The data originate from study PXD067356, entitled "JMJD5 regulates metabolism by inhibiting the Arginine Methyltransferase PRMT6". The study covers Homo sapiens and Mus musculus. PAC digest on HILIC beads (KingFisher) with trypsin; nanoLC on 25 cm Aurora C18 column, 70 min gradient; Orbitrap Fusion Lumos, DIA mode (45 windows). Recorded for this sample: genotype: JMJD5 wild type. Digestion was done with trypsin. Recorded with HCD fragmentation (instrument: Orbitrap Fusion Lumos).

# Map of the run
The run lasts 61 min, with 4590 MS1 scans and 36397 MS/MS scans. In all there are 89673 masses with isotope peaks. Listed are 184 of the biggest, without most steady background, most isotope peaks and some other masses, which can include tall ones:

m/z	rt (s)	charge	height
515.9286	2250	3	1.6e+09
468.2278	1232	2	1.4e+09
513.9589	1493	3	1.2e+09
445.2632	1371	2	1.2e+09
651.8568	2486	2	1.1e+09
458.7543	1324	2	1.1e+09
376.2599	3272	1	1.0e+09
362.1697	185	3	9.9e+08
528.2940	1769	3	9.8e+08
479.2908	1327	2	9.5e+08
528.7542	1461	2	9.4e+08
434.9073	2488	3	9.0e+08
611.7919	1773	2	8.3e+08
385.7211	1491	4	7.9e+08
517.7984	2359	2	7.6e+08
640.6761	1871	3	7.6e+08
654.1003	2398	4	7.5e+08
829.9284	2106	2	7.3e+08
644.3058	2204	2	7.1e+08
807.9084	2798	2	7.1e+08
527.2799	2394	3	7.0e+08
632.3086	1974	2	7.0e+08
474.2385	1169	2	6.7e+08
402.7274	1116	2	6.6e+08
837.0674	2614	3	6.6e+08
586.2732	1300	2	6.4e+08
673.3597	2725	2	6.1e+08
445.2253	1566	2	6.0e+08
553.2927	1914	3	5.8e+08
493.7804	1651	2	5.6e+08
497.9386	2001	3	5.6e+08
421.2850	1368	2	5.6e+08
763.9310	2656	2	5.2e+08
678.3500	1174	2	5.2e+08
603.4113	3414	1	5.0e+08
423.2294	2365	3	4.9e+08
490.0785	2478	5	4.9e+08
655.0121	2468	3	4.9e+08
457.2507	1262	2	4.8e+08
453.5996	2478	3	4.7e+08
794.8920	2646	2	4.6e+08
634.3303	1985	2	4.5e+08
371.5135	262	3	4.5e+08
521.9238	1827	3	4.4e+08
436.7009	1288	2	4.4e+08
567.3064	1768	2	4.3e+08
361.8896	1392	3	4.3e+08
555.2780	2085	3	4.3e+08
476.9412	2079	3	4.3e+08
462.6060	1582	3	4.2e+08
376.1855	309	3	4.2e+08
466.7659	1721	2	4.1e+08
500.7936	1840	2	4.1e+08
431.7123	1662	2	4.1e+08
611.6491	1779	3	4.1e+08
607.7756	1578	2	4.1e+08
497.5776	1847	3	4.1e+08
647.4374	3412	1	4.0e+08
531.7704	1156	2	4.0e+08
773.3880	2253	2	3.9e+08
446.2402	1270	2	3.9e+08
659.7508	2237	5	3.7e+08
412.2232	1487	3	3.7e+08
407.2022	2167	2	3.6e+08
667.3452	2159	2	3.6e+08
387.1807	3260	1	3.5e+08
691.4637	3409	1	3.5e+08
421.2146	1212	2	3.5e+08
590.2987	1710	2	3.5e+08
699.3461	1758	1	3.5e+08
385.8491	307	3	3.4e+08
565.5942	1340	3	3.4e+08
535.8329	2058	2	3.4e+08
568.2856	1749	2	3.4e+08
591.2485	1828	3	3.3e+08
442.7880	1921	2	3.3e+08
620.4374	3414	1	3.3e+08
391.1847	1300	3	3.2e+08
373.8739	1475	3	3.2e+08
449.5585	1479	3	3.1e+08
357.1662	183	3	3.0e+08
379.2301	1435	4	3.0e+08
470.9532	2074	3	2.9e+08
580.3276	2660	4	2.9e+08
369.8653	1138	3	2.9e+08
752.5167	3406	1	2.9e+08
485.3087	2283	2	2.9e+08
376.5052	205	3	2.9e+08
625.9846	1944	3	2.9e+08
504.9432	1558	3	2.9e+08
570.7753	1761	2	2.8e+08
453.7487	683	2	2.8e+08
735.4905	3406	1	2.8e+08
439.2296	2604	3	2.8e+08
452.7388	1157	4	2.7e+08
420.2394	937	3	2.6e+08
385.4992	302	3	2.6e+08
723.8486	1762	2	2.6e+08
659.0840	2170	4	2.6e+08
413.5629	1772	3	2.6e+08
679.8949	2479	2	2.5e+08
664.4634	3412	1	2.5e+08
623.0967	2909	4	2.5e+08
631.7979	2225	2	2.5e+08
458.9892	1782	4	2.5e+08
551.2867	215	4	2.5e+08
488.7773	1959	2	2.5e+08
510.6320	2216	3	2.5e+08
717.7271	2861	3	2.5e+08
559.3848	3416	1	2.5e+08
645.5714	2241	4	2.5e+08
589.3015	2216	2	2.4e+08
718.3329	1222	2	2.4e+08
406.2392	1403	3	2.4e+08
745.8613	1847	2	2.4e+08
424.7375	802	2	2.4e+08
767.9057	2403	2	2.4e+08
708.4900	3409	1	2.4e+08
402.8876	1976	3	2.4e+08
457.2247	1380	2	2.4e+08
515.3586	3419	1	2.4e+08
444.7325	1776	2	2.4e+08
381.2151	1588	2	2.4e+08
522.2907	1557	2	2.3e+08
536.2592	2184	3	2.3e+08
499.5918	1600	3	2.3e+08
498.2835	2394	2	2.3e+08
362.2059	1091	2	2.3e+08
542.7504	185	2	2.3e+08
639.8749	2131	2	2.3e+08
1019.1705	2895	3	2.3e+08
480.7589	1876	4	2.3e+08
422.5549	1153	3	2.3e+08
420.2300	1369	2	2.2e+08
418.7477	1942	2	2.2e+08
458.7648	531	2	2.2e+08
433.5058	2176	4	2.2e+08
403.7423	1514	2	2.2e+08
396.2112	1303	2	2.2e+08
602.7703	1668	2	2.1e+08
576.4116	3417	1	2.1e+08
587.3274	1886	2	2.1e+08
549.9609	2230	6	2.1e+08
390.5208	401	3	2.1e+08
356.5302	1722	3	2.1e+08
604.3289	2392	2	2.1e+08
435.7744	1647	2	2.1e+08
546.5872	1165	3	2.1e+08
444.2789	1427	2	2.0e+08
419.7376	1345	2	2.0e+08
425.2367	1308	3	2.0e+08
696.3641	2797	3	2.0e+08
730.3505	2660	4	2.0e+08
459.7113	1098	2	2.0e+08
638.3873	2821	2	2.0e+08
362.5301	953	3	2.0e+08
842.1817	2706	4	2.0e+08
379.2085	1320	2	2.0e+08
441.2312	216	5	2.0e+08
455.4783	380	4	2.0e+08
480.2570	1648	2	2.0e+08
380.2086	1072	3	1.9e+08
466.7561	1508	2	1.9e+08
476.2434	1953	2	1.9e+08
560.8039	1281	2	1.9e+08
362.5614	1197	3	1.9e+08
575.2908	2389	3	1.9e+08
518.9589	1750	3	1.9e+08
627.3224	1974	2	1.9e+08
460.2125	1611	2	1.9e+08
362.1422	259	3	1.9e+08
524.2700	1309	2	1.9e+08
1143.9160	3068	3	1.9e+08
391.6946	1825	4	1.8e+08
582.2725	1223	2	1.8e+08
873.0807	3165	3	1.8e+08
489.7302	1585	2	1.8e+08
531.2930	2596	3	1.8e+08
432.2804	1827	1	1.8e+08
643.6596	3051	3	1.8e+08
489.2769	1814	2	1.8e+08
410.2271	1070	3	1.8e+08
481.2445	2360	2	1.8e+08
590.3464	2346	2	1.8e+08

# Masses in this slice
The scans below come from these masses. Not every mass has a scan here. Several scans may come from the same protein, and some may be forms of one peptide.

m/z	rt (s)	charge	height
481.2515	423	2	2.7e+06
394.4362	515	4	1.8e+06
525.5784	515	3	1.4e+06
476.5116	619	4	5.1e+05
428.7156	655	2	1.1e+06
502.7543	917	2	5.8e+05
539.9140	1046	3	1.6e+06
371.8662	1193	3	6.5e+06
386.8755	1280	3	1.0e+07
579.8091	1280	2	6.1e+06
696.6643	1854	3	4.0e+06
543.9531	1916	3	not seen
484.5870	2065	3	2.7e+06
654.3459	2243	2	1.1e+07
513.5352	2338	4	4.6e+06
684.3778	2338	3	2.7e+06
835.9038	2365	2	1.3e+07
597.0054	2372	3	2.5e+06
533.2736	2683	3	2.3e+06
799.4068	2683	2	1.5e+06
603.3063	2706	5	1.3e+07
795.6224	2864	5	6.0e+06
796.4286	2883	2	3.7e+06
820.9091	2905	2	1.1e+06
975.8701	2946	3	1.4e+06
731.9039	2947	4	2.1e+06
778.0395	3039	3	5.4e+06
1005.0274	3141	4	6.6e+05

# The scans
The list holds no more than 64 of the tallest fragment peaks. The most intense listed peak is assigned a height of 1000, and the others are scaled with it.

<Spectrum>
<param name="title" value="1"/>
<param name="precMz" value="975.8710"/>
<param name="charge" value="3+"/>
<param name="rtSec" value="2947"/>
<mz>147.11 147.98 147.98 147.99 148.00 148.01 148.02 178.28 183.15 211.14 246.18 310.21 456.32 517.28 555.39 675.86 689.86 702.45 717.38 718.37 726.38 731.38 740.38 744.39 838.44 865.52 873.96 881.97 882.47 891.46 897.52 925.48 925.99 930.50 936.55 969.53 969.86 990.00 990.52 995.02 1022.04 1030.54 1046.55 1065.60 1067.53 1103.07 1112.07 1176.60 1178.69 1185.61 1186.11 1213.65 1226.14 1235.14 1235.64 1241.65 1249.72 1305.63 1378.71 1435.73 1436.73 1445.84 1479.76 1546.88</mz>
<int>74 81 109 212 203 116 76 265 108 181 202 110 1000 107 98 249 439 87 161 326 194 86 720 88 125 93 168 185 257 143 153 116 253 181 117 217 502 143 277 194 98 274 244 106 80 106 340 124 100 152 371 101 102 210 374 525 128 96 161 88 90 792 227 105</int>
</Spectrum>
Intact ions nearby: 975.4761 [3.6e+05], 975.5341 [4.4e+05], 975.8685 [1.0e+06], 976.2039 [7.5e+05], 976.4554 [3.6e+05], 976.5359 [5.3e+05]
Possible identities:
* AVESLRQISQEHTPVALEAYFVPLVK selected as M+1 [0.99]
Matched peaks:
y4+: 456.32
y13+: 1445.84
b13++: 740.38
b11+: 1241.65
prec-NH3+++: 969.86
b12++: 689.86
b22++ isotope: 1235.64
b21++ isotope: 1186.11
b20++: 1112.07
b19++: 1030.54
b13+: 1479.76
prec-H2O+++: 969.53
b22++: 1235.14
y2+: 246.18
b18++: 995.02
int(PL): 211.14
b17++: 930.50
b16++: 873.96
b12+: 1378.71
b8+: 897.52
b21++: 1185.61
y11+: 1249.72
b15++: 838.44
b21-H2O++: 1176.60
y8+: 936.55
int(VPL): 310.21
int(PL-CO): 183.15
b20-H2O++: 1103.07
y9+: 1065.60
y14+: 1546.88
b22-H2O++: 1226.14
a11+: 1213.65
y10+: 1178.69
b19-NH3++: 1022.04
y5+: 555.39
y7+: 865.52
y6+: 702.45
b13-H2O++: 731.38
y1+: 147.11

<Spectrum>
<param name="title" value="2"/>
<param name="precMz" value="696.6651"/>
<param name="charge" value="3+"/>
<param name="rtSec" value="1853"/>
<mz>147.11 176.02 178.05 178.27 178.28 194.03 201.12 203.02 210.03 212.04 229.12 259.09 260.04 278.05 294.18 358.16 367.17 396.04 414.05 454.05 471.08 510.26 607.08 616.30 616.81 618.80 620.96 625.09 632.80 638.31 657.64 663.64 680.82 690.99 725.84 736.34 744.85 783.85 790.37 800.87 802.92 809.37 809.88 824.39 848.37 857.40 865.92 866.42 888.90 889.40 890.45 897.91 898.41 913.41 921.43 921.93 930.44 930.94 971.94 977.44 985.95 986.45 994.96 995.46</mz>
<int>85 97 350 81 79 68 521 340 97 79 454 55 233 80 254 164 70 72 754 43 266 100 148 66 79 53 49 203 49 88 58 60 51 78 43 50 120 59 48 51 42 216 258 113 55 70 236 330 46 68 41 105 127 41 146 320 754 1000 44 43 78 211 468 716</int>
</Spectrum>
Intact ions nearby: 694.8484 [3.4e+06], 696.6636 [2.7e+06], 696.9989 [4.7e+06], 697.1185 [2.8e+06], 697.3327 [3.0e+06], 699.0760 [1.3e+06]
Possible identities:
* VEELEQERNHWQSEFK [0.99]
Matched peaks:
y14++ isotope: 930.94
y14++: 930.44
y15++ isotope: 995.46
a2+: 201.12
y15++: 994.96
b2+: 229.12
y13++ isotope: 866.42
y14-NH3++: 921.93
y12++ isotope: 809.88
y2+: 294.18
y13++: 865.92
y12++: 809.37
y15-NH3++: 986.45
b3+: 358.16
y14-H2O++: 921.43
b14++ isotope: 898.41
y11++: 744.85
y6+: 824.39
b14++: 897.91
y4+: 510.26
y5+: 638.31
y1+: 147.11
y15-H2O++: 985.95
prec-NH3+++: 690.99
b7+: 857.40
b14-NH3++: 889.40
y9++: 616.30
y15+++: 663.64
int(EE): 259.09
y12-NH3++: 800.87
y10++: 680.82
y11-NH3++: 736.34
b10++: 632.80
b14-H2O++: 888.90
b11++: 725.84

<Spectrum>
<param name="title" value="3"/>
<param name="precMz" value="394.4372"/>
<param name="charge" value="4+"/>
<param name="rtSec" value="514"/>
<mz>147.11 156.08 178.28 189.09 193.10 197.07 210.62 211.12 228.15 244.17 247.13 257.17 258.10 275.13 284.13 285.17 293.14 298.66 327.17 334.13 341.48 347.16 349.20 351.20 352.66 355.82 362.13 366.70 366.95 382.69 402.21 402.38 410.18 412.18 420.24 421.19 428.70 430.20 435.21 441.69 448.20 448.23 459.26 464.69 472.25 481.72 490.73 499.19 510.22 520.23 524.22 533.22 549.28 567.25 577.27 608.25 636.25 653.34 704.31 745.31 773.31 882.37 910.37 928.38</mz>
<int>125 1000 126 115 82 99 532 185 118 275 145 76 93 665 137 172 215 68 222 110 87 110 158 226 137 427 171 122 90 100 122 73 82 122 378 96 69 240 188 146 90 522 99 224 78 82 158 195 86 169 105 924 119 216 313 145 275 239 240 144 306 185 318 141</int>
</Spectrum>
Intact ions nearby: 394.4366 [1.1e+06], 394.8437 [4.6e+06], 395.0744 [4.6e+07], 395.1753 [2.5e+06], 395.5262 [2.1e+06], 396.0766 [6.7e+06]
Possible identities:
* ARGYEESEGHNTPK [0.99]
Matched peaks:
b4+: 448.23
a4+: 420.24
b5+: 577.27
y2+: 244.17
y6+: 653.34
y6++: 327.17
y8++: 435.21
b2-NH3+: 211.12
b3+: 285.17
y9-H2O++: 490.73
y1+: 147.11
a5+: 549.28
b2+: 228.15
y7-H2O++: 382.69
y4+: 459.26
int(GHNT): 410.18
a3+: 257.17
y5++: 298.66

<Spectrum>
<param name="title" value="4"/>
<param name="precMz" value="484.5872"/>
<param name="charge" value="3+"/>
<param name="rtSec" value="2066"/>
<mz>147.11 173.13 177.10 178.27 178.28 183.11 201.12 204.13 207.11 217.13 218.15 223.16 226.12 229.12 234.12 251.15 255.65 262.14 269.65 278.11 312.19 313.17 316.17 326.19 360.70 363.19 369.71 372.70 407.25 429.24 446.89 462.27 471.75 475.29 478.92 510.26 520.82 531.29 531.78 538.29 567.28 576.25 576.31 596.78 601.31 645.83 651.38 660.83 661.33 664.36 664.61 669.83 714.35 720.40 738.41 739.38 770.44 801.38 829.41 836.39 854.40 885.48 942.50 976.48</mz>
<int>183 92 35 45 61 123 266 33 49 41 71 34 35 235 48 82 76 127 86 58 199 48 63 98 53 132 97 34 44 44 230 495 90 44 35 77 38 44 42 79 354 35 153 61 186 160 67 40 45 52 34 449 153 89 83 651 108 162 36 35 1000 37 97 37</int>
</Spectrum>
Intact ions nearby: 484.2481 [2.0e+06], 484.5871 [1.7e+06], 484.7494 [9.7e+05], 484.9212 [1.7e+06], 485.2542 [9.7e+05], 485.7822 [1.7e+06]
Possible identities:
* LHRMLSFGFTDK [0.99]
Matched peaks:
y11++: 669.83
y5+: 567.28
y11+++: 446.89
y10++: 601.31
y1+: 147.11
y7+: 801.38
y6+: 714.35
y3+: 363.19
y2+: 262.14
b5++: 326.19
b6++: 369.71
b8+: 942.50
b8++: 471.75
b6-H2O+: 720.40
b4++: 269.65
b6+: 738.41
b2+: 251.15
b4+: 538.29
y4+: 510.26
b5+: 651.38
b6-H2O++: 360.70
y11-NH3++: 661.33
b3+: 407.25
y11-H2O++: 660.83
b7+: 885.48
a2+: 223.16
b3++: 204.13

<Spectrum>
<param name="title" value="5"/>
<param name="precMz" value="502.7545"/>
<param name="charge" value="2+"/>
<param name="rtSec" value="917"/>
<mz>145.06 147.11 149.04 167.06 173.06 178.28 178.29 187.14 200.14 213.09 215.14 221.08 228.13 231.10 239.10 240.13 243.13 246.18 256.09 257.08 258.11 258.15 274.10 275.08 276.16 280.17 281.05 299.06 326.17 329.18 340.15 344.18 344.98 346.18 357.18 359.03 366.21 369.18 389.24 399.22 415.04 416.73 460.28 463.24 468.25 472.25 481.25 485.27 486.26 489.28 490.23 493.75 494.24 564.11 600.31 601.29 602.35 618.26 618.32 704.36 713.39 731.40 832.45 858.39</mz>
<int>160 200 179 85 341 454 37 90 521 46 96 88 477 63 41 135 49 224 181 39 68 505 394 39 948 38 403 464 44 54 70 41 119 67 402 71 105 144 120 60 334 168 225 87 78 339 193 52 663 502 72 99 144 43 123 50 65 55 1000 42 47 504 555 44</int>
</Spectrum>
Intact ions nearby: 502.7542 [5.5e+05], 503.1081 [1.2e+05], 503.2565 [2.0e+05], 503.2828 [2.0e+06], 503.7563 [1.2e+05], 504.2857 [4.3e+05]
Possible identities:
* [+43.0058]-ETLEGREK [0.90]
Matched peaks:
y5+: 618.32
y2+: 276.16
y7+: 832.45
y2-H2O+: 258.15
y6+: 731.40
y4+: 489.28
b2+: 274.10
b1+: 173.06
y1+: 147.11
b2-H2O+: 256.09
y7++: 416.73
a1+: 145.06
prec-NH3++: 494.24
b3-H2O+: 369.18
y5-H2O+: 600.31
y6++: 366.21
prec-H2O++: 493.75
int(TL): 215.14
int(TL-CO): 187.14
y5-NH3+: 601.29
int(LE): 243.13
y6-H2O+: 713.39
b7+: 858.39
int(TLE-H2O): 326.17
int(TLE): 344.18

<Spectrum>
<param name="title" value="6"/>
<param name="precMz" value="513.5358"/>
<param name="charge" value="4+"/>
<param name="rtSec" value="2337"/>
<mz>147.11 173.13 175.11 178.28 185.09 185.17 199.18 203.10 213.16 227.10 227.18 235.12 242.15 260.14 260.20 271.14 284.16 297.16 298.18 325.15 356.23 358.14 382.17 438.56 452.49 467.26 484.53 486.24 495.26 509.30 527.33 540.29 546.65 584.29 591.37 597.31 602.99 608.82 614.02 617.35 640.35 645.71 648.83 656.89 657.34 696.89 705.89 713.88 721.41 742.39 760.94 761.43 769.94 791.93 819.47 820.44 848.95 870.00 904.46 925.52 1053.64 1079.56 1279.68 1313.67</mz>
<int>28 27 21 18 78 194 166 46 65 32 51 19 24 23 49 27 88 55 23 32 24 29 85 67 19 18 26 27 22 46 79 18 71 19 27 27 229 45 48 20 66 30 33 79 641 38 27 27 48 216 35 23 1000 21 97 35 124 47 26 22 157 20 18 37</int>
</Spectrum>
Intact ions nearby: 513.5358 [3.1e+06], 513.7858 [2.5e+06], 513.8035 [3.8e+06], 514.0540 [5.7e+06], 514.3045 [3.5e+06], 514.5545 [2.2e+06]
Possible identities:
* ILQGGVGIPHIRWYGQEK [0.99]
Matched peaks:
y10++: 657.34
y12++: 742.39
a2+: 199.18
y15++: 848.95
y10+++: 438.56
b2+: 227.18
y9++: 608.82
y10+: 1313.67
y14++: 820.44
y10-NH3++: 648.83
y1+: 147.11
int(GGVG): 271.14
y11++: 713.88
y16-NH3++: 904.46
y12+++: 495.26
y13++: 791.93
y8+: 1079.56
y8++: 540.29

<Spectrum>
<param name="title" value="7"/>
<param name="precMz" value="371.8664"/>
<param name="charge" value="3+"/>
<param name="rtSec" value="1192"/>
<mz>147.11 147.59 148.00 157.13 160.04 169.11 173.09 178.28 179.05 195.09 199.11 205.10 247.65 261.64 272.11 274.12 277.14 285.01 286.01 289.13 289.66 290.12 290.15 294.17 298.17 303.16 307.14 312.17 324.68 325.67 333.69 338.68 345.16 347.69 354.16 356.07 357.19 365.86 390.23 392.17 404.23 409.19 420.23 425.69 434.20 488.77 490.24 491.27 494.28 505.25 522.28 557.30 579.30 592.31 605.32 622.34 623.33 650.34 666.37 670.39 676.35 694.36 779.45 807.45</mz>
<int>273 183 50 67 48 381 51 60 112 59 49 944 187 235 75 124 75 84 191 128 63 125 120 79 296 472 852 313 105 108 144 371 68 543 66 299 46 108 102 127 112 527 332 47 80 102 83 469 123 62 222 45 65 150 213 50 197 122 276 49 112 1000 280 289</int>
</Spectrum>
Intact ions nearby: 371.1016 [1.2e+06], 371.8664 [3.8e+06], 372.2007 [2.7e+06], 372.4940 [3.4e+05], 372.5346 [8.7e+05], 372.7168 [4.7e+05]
Possible identities:
* HRDLTALC[+57.0215]K [0.99]
Matched peaks:
b6+: 694.36
b3++: 205.10
y2+: 307.14
b6++: 347.69
b3+: 409.19
b5-H2O++: 303.16
y4+: 491.27
b6-H2O++: 338.68
y3+: 420.23
b5++: 312.17
b7+: 807.45
a7+: 779.45
a6+: 666.37
y1+: 147.11
b4++: 261.64
b4+: 522.28
b5-H2O+: 605.32
b5+: 623.33
b2++: 147.59
y5+: 592.31
y2-H2O+: 289.13
b3-NH3+: 392.17
y2-NH3+: 290.12
int(LC[+57.0215]): 274.12
a4+: 494.28
b7++: 404.23
b6-H2O+: 676.35
prec-H2O+++: 365.86
y8++: 488.77
b2+: 294.17
b2-NH3+: 277.14
int(ALC[+57.0215]): 345.16
b4-NH3+: 505.25
int(TA): 173.09

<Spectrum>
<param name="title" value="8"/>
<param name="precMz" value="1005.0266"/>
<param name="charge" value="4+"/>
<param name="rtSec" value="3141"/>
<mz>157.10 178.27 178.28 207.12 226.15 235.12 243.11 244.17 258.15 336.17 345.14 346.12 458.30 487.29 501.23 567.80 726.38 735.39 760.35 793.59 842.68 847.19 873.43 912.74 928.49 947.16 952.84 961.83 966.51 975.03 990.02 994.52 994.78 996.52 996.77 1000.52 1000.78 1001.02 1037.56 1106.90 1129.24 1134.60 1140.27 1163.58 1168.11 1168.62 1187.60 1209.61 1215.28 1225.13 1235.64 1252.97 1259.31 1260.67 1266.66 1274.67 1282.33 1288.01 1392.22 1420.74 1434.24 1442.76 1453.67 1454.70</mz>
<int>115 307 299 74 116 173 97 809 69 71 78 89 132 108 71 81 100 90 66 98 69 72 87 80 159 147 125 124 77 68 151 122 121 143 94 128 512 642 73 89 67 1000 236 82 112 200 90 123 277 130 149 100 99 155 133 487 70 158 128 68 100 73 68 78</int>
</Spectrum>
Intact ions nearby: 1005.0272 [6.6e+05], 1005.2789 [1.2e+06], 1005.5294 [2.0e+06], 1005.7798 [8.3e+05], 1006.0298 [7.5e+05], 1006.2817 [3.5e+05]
Possible identities:
* [+43.0058]-LTDQVMQNPRVLAALQERLDNVPHTPSSYIETLPK [0.35]
Matched peaks:
y10+: 1134.60
y2+: 244.17
prec-NH3++++ isotope: 1001.02
prec-NH3++++: 1000.78
b22++: 1274.67
b20++ isotope: 1168.62
int(PH): 235.12
y11+: 1235.64
y4+: 458.30
b21++: 1225.13
prec-H2O++++: 1000.52
b25+++: 961.83
y2-H2O+: 226.15
b1+: 157.10
b20++: 1168.11
y13-H2O++: 726.38
int(QN): 243.11
y13++: 735.39
y10++: 567.80
int(TDQ): 345.14
int(PH-CO): 207.12
y9+: 1037.56
b4+: 501.23
int(PHT): 336.17
b2+: 258.15
b12-H2O+: 1420.74

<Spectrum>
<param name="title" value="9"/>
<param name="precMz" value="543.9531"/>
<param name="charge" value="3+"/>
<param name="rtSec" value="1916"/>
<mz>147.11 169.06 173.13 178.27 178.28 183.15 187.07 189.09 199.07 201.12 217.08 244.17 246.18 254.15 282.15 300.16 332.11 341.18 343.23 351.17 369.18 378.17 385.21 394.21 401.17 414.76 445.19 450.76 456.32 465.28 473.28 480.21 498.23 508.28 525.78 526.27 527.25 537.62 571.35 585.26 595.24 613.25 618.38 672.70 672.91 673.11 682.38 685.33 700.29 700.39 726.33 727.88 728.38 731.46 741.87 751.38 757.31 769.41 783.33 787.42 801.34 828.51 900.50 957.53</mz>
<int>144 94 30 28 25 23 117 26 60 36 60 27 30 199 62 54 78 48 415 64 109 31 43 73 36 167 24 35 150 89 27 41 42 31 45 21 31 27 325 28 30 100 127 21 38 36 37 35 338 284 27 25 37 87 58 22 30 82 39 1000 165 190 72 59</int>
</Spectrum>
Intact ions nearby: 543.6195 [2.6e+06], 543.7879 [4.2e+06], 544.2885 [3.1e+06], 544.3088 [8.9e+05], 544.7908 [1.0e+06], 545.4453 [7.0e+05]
Possible identities: unidentified
A peptide near this m/z would explain some peaks: EGISEDLPVK [z=2] - y1+ 147.11, b2+ 187.07, y2+ 246.18, b3+ 300.16, y3+ 343.23, y4+ 456.32, y5+ 571.35, y6+ 700.39, y7+ 787.42, y8+ 900.50, y9+ 957.53

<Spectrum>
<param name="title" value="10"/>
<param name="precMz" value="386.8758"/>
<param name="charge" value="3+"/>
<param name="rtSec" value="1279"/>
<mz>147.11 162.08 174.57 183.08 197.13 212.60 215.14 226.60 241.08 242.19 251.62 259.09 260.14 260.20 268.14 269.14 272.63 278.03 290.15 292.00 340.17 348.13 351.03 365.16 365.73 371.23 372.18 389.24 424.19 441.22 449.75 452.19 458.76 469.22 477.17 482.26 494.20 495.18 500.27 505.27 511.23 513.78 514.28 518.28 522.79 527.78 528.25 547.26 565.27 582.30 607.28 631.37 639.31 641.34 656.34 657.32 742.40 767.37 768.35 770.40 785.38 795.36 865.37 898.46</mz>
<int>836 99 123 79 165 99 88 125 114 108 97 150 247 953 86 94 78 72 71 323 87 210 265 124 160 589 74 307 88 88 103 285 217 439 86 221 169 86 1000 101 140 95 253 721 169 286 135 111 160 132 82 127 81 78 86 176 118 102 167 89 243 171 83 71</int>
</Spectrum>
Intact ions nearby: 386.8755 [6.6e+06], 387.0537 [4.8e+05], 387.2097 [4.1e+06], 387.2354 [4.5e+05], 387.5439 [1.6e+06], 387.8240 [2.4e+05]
Possible identities:
* NQRELEELK [0.99]
Matched peaks:
y4-H2O+: 500.27
y2+: 260.20
y1+: 147.11
y4+: 518.28
y3-H2O+: 371.23
y3+: 389.24
y8-NH3++: 514.28
y7++: 458.76
y8++: 522.79
int(EE): 259.09
b4-NH3+: 511.23
b4+: 528.25
y5+: 631.37
y6-H2O+: 742.40
int(EE-H2O): 241.08
y2-H2O+: 242.19
y7-H2O++: 449.75
y8-H2O++: 513.78
b5+: 641.34
int(ELE): 372.18

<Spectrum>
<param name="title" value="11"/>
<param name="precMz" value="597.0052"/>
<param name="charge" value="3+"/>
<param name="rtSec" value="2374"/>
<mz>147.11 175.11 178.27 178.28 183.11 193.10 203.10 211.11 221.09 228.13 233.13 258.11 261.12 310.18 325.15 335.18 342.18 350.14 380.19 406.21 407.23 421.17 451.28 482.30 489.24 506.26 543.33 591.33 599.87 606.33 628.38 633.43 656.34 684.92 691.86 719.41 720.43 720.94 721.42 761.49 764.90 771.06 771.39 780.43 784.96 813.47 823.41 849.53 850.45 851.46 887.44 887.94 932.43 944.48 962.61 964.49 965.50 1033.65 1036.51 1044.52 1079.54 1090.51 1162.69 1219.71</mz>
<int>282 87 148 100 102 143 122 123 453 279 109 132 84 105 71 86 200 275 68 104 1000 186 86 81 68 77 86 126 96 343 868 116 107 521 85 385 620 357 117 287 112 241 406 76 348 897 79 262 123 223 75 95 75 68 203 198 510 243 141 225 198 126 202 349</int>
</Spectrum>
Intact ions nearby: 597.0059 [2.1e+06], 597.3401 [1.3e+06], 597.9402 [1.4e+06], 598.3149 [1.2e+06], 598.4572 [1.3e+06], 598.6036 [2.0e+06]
Possible identities:
* YGEALGLNRPVLVPYK [0.99]
Matched peaks:
y3+: 407.23
y15++: 813.47
y11++: 628.38
y12++: 684.92
b2+: 221.09
y14++: 784.96
y1+: 147.11
int(LN): 228.13
b3+: 350.14
b4+: 421.17
a2+: 193.10
int(GEA): 258.11
prec-NH3+++: 591.33
int(PY-CO): 233.13
y2+: 310.18
y10++: 599.87
y9++: 543.33
int(PY): 261.12

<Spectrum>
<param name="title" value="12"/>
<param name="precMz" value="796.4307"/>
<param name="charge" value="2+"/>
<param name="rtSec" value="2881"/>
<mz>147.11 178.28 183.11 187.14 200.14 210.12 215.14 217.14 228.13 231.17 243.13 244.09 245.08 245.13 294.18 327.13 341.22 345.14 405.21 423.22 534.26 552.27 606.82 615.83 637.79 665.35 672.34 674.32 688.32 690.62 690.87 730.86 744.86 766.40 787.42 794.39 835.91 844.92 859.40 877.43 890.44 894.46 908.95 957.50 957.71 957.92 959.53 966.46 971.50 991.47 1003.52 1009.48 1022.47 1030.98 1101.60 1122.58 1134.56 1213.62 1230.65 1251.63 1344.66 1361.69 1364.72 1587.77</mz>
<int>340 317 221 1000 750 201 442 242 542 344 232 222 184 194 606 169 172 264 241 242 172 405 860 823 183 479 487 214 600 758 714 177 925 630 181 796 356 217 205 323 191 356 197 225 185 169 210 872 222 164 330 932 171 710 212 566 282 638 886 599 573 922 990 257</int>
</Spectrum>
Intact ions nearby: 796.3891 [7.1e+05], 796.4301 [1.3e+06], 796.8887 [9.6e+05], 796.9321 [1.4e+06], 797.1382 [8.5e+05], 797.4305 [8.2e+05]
Possible identities:
* QVIEYARQLEMIV [0.99]
Matched peaks:
y11+: 1364.72
b11+: 1361.69
b10+: 1230.65
b10-H2O++: 606.82
b10++: 615.83
a2+: 200.14
b10-NH3+: 1213.62
y10+: 1251.63
b11-NH3+: 1344.66
b2+: 228.13
b11-H2O++: 672.34
y2+: 231.17
b8-NH3+: 971.50
b9+: 1101.60
y8+: 959.53
b2-H2O+: 210.12
prec-H2O++: 787.42
b3+: 341.22
Apparently also in the isolation window: TIMQLC[+57.0215]HDRGYLVTQDELDQTLEEFK [z=4] - y1+ 147.11, b2+ 215.14, y2+ 294.18, y3+ 423.22, y4+ 552.27, y5+ 665.35, y6+ 766.40, y7+ 894.46, y8+ 1009.48, b13+ 1587.77

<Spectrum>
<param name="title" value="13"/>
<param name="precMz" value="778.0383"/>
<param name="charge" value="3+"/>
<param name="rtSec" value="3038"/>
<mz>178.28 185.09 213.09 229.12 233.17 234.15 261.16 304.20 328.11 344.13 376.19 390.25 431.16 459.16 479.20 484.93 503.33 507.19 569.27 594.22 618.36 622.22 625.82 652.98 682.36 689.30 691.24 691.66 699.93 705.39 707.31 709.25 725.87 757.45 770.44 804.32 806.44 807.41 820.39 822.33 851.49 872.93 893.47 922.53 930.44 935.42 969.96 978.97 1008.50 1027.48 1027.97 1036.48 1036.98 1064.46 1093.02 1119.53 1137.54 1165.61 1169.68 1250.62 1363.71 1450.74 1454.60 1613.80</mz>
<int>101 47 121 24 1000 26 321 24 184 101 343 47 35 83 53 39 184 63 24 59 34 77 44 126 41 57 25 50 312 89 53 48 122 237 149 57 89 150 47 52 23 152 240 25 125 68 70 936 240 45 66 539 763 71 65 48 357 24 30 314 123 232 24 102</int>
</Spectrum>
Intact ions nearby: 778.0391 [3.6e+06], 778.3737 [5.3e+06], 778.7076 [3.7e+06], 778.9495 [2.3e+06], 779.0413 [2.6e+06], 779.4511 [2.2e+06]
Possible identities:
* FLDPDMYSLLEDSTSDLRSK [0.99]
Matched peaks:
a2+: 233.17
y17++: 978.97
y18++ isotope: 1036.98
y18++: 1036.48
y10+: 1137.54
b3+: 376.19
b2+: 261.16
y11+: 1250.62
y8+: 893.47
y9+: 1008.50
y13+: 1450.74
y4+: 503.33
int(DPD): 328.11
y15++: 872.93
y14++: 807.41
y17+++: 652.98
y16++: 930.44
y12+: 1363.71
y13++: 725.87
int(DP): 213.09
y14+: 1613.80
int(PDM): 344.13
y6+: 705.39
y7+: 806.44
int(DPDM): 459.16
y17-H2O++: 969.96
y18-NH3++: 1027.97
y19++: 1093.02
int(PDMY): 507.19
int(PDMYS): 594.22
int(PDMYSL): 707.31
y10-H2O+: 1119.53
int(DP-CO): 185.09
y3+: 390.25
y18-H2O++: 1027.48
y11++: 625.82
y12++: 682.36
y5+: 618.36
y2+: 234.15
y10++: 569.27
int(LD): 229.12

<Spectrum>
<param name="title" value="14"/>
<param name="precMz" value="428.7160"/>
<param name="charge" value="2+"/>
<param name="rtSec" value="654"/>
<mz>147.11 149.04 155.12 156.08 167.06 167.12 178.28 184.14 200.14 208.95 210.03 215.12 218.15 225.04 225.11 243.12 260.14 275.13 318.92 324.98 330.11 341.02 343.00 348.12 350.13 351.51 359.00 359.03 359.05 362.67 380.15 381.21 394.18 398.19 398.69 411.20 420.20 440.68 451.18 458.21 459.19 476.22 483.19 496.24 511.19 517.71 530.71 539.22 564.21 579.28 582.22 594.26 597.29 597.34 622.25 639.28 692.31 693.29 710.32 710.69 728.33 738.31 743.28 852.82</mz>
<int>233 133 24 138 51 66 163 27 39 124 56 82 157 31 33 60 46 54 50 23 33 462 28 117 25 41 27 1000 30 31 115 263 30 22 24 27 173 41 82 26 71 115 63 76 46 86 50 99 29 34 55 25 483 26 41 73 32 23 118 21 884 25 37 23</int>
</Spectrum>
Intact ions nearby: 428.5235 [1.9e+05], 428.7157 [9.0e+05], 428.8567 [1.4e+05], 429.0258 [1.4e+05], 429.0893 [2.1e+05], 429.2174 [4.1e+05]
Possible identities:
* KMTDYAK [0.99]
Matched peaks:
y6+: 728.33
y5+: 597.29
y3+: 381.21
y1+: 147.11
prec-NH3++: 420.20
y2+: 218.15
b6+: 710.32
int(MTD): 348.12
b4+: 476.22
int(TDY): 380.15
int(TDYA): 451.18
y4+: 496.24
b5+: 639.28
b4-NH3+: 459.19
b2-NH3+: 243.12
int(MTDY): 511.19
b2+: 260.14
b5-NH3+: 622.25
y2-H2O+: 200.14
y5-H2O+: 579.28
int(MTD-H2O): 330.11
b6-H2O+: 692.31
b4-H2O+: 458.21
int(DYA): 350.13
b6-NH3+: 693.29

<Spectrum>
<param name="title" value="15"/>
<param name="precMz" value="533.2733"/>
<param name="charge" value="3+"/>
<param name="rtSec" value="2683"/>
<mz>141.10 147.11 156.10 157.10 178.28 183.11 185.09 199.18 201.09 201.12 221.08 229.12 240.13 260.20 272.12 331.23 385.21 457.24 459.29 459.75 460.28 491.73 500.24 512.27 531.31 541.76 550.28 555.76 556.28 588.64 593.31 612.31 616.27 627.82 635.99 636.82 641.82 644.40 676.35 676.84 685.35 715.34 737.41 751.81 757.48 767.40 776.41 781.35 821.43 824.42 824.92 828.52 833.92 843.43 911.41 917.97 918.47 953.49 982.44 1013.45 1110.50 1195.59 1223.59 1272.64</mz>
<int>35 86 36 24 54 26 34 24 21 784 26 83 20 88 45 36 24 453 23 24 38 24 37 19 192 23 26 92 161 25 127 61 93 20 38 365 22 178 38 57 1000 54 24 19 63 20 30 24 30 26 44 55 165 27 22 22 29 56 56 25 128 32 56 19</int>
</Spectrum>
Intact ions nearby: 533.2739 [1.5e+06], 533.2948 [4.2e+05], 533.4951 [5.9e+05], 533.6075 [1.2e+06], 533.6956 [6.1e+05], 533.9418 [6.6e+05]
Possible identities:
* DIPSFERYMAQLK [0.99]
Matched peaks:
y11++: 685.35
a2+: 201.12
y11+++: 457.24
y10++: 636.82
y9++: 593.31
y2+: 260.20
y1+: 147.11
b2+: 229.12
y11-NH3++: 676.84
y11-H2O++: 676.35
int(PS): 185.09
int(PS-CO): 157.10
y4+: 459.29
y10-H2O++: 627.82
y10+: 1272.64

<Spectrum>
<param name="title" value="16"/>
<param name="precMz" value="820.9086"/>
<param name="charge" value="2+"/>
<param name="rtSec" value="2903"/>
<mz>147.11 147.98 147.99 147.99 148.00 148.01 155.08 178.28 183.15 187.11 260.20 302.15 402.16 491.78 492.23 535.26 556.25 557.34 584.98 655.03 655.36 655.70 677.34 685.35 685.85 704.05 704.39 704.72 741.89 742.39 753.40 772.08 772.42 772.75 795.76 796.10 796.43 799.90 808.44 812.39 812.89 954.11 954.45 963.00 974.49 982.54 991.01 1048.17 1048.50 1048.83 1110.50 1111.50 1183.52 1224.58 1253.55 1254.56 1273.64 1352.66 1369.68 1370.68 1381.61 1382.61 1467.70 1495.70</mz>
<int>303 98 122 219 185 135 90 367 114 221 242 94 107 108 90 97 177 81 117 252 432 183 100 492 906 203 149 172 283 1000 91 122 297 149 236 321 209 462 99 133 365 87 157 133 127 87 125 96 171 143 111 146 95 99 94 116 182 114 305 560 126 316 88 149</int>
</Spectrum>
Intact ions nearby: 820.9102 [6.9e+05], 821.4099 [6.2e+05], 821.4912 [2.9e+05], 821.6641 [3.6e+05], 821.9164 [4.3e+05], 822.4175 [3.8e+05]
Compared with scan 15, the neutral mass is about 43.00 Da heavier. Recurring here: scan 15's y1+, y2+ and y11++.
Possible identities:
* [+43.0058]-DIPSFERYMAQLK [0.90]
Matched peaks:
y11++: 685.35
y11+: 1369.68
y1+: 147.11
y12++: 741.89
y2+: 260.20
prec-NH3++: 812.39
b11+: 1381.61
b10+ isotope: 1254.56
y11-NH3+: 1352.66
b10+: 1253.55

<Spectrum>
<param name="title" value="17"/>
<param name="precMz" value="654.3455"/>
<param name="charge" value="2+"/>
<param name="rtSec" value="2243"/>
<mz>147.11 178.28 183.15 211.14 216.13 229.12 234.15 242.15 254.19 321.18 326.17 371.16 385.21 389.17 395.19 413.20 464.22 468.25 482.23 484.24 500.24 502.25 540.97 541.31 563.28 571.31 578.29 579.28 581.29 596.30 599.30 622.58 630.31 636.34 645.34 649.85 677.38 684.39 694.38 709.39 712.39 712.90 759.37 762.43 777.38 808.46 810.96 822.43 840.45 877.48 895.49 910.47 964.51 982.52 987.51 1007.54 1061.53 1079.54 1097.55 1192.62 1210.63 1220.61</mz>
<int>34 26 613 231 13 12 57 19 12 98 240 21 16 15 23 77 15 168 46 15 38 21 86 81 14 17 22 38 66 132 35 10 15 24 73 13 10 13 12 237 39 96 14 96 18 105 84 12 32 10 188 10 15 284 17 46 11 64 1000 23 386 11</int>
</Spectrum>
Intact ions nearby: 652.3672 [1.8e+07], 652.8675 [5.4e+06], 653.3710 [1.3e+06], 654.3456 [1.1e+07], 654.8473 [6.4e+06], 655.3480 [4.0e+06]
Possible identities:
* PLDSSVLQFSSK [0.99]
Matched peaks:
y10+: 1097.55
a2+: 183.15
y11+: 1210.63
y9+: 982.52
b3+: 326.17
y6+: 709.39
b2+: 211.14
y8+: 895.49
y4+: 468.25
y5+: 596.30
y7+: 808.46
y3+: 321.18
b4+: 413.20
prec-H2O++: 645.34
b6-H2O+: 581.29
y10-H2O+: 1079.54
y2+: 234.15
b5-H2O+: 482.23
b7+: 712.39
b5+: 500.24
y5-NH3+: 579.28
b6+: 599.30
y1+: 147.11
b8+: 840.45
y11-H2O+: 1192.62
b4-H2O+: 395.19
y5-H2O+: 578.29
int(LQ): 242.15
b9+: 987.51
a6+: 571.31
a4+: 385.21
y9-H2O+: 964.51
int(DSSV): 389.17
y2-H2O+: 216.13
a7+: 684.39
b7-H2O+: 694.38
b8-H2O+: 822.43
int(LD): 229.12
y8-H2O+: 877.48

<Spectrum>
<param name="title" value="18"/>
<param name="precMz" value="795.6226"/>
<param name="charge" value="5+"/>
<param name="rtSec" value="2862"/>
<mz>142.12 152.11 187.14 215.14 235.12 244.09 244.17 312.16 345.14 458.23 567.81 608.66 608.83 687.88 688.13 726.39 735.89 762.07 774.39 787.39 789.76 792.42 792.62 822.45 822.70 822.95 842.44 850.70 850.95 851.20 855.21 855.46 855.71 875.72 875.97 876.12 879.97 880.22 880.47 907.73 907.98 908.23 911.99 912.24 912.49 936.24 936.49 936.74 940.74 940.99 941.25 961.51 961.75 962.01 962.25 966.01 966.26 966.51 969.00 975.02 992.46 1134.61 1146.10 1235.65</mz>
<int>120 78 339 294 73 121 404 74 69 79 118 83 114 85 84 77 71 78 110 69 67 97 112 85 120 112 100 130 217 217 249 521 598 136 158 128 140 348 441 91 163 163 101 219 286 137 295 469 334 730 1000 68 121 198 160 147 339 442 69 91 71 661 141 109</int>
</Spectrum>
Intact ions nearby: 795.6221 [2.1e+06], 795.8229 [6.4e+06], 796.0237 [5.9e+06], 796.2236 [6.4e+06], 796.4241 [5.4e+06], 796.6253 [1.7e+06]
Possible identities:
* LTDQVMQNPRVLAALQERLDNVPHTPSSYIETLPK [0.60]
Matched peaks:
y10+: 1134.61
y2+: 244.17
a2+: 187.14
b2+: 215.14
y10++: 567.81
y11+: 1235.65
b4+: 458.23
b3-H2O+: 312.16

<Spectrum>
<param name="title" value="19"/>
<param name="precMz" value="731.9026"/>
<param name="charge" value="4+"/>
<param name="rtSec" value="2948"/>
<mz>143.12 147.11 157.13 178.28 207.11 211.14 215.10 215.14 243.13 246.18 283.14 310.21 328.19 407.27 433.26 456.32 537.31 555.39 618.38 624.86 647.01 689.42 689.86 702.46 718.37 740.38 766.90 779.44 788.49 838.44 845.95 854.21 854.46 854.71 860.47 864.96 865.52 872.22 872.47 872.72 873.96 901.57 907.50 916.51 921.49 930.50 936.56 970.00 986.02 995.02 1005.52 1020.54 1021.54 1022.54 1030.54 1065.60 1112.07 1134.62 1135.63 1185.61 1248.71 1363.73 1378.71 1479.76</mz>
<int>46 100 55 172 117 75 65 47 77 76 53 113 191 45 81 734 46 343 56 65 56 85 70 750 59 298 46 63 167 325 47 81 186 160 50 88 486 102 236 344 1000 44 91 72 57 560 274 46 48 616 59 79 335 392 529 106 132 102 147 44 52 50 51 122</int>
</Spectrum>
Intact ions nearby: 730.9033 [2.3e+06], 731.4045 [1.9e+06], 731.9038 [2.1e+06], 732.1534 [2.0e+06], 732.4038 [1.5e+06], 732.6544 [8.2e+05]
Possible identities:
* AVESLRQISQEHTPVALEAYFVPLVK [0.90]
Matched peaks:
b16++: 873.96
y6+: 702.46
y4+: 456.32
b18++: 995.02
b17++: 930.50
b19++: 1030.54
y7+: 865.52
y5+: 555.39
b19-H2O++: 1021.54
b15++: 838.44
b13++: 740.38
y8+: 936.56
b20++: 1112.07
b13+: 1479.76
int(VPL): 310.21
y9+: 1065.60
y1+: 147.11
b16-H2O++: 864.96
y7++: 433.26
int(LE): 243.13
y2+: 246.18
int(PL): 211.14
b12++: 689.86
b17-H2O++: 921.49
b12+: 1378.71
b18-H2O++: 986.02
int(LE-CO): 215.14
a2+: 143.12
b21++: 1185.61

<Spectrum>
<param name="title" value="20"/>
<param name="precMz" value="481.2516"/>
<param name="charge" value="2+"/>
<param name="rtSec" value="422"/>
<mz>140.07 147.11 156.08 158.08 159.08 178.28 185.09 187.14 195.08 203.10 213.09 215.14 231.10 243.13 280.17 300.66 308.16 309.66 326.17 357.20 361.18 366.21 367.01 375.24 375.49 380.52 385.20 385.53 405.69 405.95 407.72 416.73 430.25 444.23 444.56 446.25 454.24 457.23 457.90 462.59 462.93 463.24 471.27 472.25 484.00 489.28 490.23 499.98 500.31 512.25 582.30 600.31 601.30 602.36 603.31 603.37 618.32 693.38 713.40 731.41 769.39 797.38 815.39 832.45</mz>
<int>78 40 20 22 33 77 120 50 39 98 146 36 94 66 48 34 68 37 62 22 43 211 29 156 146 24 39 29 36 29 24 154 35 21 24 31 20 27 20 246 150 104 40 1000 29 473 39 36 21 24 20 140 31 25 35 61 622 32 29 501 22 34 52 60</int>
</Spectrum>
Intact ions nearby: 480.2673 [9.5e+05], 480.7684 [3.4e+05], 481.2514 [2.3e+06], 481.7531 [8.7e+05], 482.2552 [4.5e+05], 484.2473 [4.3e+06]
Relative to scan 5, the neutral mass is about 43.01 Da lighter. The peaks in common include scan 5's y1+, y4+, y5+, y6+, y6++, y7+ and y7++. Moved by the same mass: that scan's b2+ to 231.10, b7+ to 815.39.
Possible identities:
* ETLEGREK [0.99]
Matched peaks:
prec-H2O++: 472.25
y5+: 618.32
y6+: 731.41
y4+: 489.28
y6++: 366.21
y7++: 416.73
b2-H2O+: 213.09
y5-H2O+: 600.31
a2+: 203.10
b2+: 231.10
int(LE): 243.13
b3-H2O+: 326.17
y7+: 832.45
b7+: 815.39
int(TL-CO): 187.14
y4-H2O+: 471.27
y1+: 147.11
y5++: 309.66
int(TL): 215.14
y5-H2O++: 300.66
b7-H2O+: 797.38
y5-NH3+: 601.30
y6-H2O+: 713.40
y7-H2O++: 407.72
y6-H2O++: 357.20

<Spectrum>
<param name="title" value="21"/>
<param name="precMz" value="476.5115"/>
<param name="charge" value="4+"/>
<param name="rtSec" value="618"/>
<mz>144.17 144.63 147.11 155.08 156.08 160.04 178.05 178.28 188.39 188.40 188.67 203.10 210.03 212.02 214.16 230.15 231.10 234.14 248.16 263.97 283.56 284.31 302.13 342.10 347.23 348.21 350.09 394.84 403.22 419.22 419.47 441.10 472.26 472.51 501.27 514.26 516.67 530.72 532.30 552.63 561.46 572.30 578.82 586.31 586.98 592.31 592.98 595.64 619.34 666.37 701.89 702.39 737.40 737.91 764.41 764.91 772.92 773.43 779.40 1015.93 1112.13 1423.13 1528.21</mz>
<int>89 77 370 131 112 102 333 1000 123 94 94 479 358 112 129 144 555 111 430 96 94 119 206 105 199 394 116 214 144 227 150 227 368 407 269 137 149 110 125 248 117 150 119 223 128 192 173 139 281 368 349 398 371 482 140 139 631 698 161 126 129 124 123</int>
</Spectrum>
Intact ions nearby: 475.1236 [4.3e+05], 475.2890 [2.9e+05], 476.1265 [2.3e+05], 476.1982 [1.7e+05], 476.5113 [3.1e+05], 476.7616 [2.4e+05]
Possible identities:
* KTEAAATTRKPESNAVTK [0.99]
Matched peaks:
y15++ isotope: 773.43
y15++: 772.92
y14++ isotope: 737.91
y2+: 248.16
prec-NH3++++ isotope: 472.51
y13++ isotope: 702.39
y14++: 737.40
y1+: 147.11
y12++: 666.37
prec-NH3++++: 472.26
y13++: 701.89
y6+: 619.34
b5+: 501.27
b16+++: 552.63
b17+++: 586.31
int(TEA): 302.13
y3+: 347.23
y17+++: 592.31
b6+: 572.30
b2+: 230.15
y15-NH3++: 764.41

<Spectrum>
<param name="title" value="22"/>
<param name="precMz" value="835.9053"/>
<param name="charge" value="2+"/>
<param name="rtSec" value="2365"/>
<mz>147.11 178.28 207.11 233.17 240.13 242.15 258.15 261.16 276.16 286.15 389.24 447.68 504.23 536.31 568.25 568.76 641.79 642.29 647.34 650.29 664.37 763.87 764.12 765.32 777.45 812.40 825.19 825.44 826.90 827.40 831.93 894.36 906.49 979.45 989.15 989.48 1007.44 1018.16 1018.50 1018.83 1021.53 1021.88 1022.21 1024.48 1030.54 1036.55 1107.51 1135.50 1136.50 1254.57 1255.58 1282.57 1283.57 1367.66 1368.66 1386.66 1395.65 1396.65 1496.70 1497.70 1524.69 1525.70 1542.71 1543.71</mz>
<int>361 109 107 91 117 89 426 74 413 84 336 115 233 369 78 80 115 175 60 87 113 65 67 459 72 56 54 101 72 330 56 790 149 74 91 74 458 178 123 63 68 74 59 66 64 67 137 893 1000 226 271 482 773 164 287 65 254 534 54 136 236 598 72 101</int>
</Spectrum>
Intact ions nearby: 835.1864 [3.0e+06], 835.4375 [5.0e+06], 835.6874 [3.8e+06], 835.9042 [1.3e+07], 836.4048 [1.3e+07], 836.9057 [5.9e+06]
Possible identities:
* [+42.0106]-SRSYNDELQFLEK [0.99]
Matched peaks:
b9+ isotope: 1136.50
b9+: 1135.50
b7+: 894.36
b10+: 1282.57
b6+: 765.32
b8+: 1007.44
y2-H2O+: 258.15
y2+: 276.16
y4+: 536.31
y1+: 147.11
y3+: 389.24
a10+ isotope: 1255.58
b11+: 1395.65
b12+: 1524.69
b8++: 504.23
a10+: 1254.57
b10++ isotope: 642.29
y11-H2O+: 1367.66
y7+: 906.49
a9+: 1107.51
b7++: 447.68
b10++: 641.79
y5+: 664.37
int(FL-CO): 233.17
int(LQ): 242.15
b5+: 650.29
b2+: 286.15
b9++ isotope: 568.76
b9++: 568.25
int(FL): 261.16
a8+: 979.45
prec-H2O++: 826.90
y6+: 777.45
y5-NH3+: 647.34
a12+: 1496.70

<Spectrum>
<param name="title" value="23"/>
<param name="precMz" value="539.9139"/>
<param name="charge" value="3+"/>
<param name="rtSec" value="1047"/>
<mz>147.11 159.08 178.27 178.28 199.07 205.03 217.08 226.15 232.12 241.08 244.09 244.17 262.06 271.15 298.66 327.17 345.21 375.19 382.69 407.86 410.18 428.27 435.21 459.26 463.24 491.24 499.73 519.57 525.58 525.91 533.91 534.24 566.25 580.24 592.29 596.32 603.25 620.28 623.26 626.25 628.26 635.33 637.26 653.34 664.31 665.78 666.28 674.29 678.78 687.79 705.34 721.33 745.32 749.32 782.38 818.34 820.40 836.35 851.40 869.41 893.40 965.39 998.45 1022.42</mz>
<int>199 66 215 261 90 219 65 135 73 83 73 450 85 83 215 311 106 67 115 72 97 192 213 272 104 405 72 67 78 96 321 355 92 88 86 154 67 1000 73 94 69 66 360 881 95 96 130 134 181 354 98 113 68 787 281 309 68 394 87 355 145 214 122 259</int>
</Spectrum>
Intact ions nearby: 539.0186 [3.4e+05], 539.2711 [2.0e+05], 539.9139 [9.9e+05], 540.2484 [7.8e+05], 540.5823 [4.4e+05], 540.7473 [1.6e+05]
Relative to scan 3, this peptide measures about 43.00 Da heavier. The peaks in common include that scan's y1+, y2+, y4+, y5++, y6+, y6++ and y8++. Shifted by that mass: scan 3's b2+ to 271.15, b4+ to 491.24, b5+ to 620.28.
Possible identities:
* [+43.0058]-ARGYEESEGHNTPK [0.85]
Matched peaks:
b5+: 620.28
y6+: 653.34
b6+: 749.32
y2+: 244.17
b4+: 491.24
b7+: 836.35
b11++: 637.26
y8+: 869.41
prec-NH3+++: 534.24
b12++: 687.79
prec-H2O+++: 533.91
y6++: 327.17
b7-H2O+: 818.34
y7+: 782.38
y4+: 459.26
b9+: 1022.42
y5++: 298.66
b8+: 965.39
y8++: 435.21
y1+: 147.11
b12-H2O++: 678.78
y5+: 596.32
y2-H2O+: 226.15
y12++: 674.29
y12-NH3++ isotope: 666.28
y9+: 998.45
y7-H2O++: 382.69
a6+: 721.33
y3+: 345.21
a4+: 463.24
int(GHNT): 410.18
y12-NH3++: 665.78
int(ES-H2O): 199.07
b10++: 580.24
y8-H2O+: 851.40
a5+: 592.29
b2+: 271.15
y9++: 499.73
b11-H2O++: 628.26
b5-NH3+: 603.25
y6-H2O+: 635.33
int(ES): 217.08

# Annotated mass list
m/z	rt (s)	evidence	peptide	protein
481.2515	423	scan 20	ETLEGREK	MED27
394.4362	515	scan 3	ARGYEESEGHNTPK	MORC4
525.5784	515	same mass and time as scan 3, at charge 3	ARGYEESEGHNTPK	MORC4
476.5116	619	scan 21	KTEAAATTRKPESNAVTK	MAP4
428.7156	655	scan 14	KMTDYAK	PSMD8
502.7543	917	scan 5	[+43.0058]-ETLEGREK	MED27
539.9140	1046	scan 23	[+43.0058]-ARGYEESEGHNTPK	MORC4
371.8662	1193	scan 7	HRDLTALC[+57.0215]K	KDM1A
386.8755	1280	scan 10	NQRELEELK	MORC4
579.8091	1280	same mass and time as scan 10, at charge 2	NQRELEELK	MORC4
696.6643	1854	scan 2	VEELEQERNHWQSEFK	MORC4
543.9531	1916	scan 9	unlabelled	-
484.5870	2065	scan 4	LHRMLSFGFTDK	MORC4
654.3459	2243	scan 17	PLDSSVLQFSSK	MORC4
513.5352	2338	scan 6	ILQGGVGIPHIRWYGQEK	CSNK1A1
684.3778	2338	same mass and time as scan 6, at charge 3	ILQGGVGIPHIRWYGQEK	CSNK1A1
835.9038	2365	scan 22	[+42.0106]-SRSYNDELQFLEK	RTCB
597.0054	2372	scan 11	YGEALGLNRPVLVPYK	GTF2IRD1
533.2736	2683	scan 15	DIPSFERYMAQLK	PSMD8
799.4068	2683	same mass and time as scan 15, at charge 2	DIPSFERYMAQLK	PSMD8
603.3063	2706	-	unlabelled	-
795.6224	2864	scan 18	LTDQVMQNPRVLAALQERLDNVPHTPSSYIETLPK (uncertain)	NAP1L4, if the peptide is right
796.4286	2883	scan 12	QVIEYARQLEMIV	PSMD8
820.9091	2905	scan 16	[+43.0058]-DIPSFERYMAQLK	PSMD8
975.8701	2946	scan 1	AVESLRQISQEHTPVALEAYFVPLVK selected as M+1	PPP2R1B
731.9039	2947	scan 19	AVESLRQISQEHTPVALEAYFVPLVK	PPP2R1B
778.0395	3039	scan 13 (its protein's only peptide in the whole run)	FLDPDMYSLLEDSTSDLRSK	GPN3 (rests on one peptide)
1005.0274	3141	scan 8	[+43.0058]-LTDQVMQNPRVLAALQERLDNVPHTPSSYIETLPK (only a guess)	NAP1L4, if the peptide is right

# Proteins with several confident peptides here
- Scans 2, 3, 4, 10, 17 and 23: 5 peptides of MORC family CW-type zinc finger protein 4 (MORC4, Q8TE76). These scans cover residues 98-109, 552-563, 749-762, 765-773 and 793-808 of its 937 residues.
- Scans 12, 14, 15 and 16: 3 peptides of 26S proteasome non-ATPase regulatory subunit 8 (PSMD8, P48556). These scans cover residues 160-172, 298-304 and 338-350 of its 350 residues.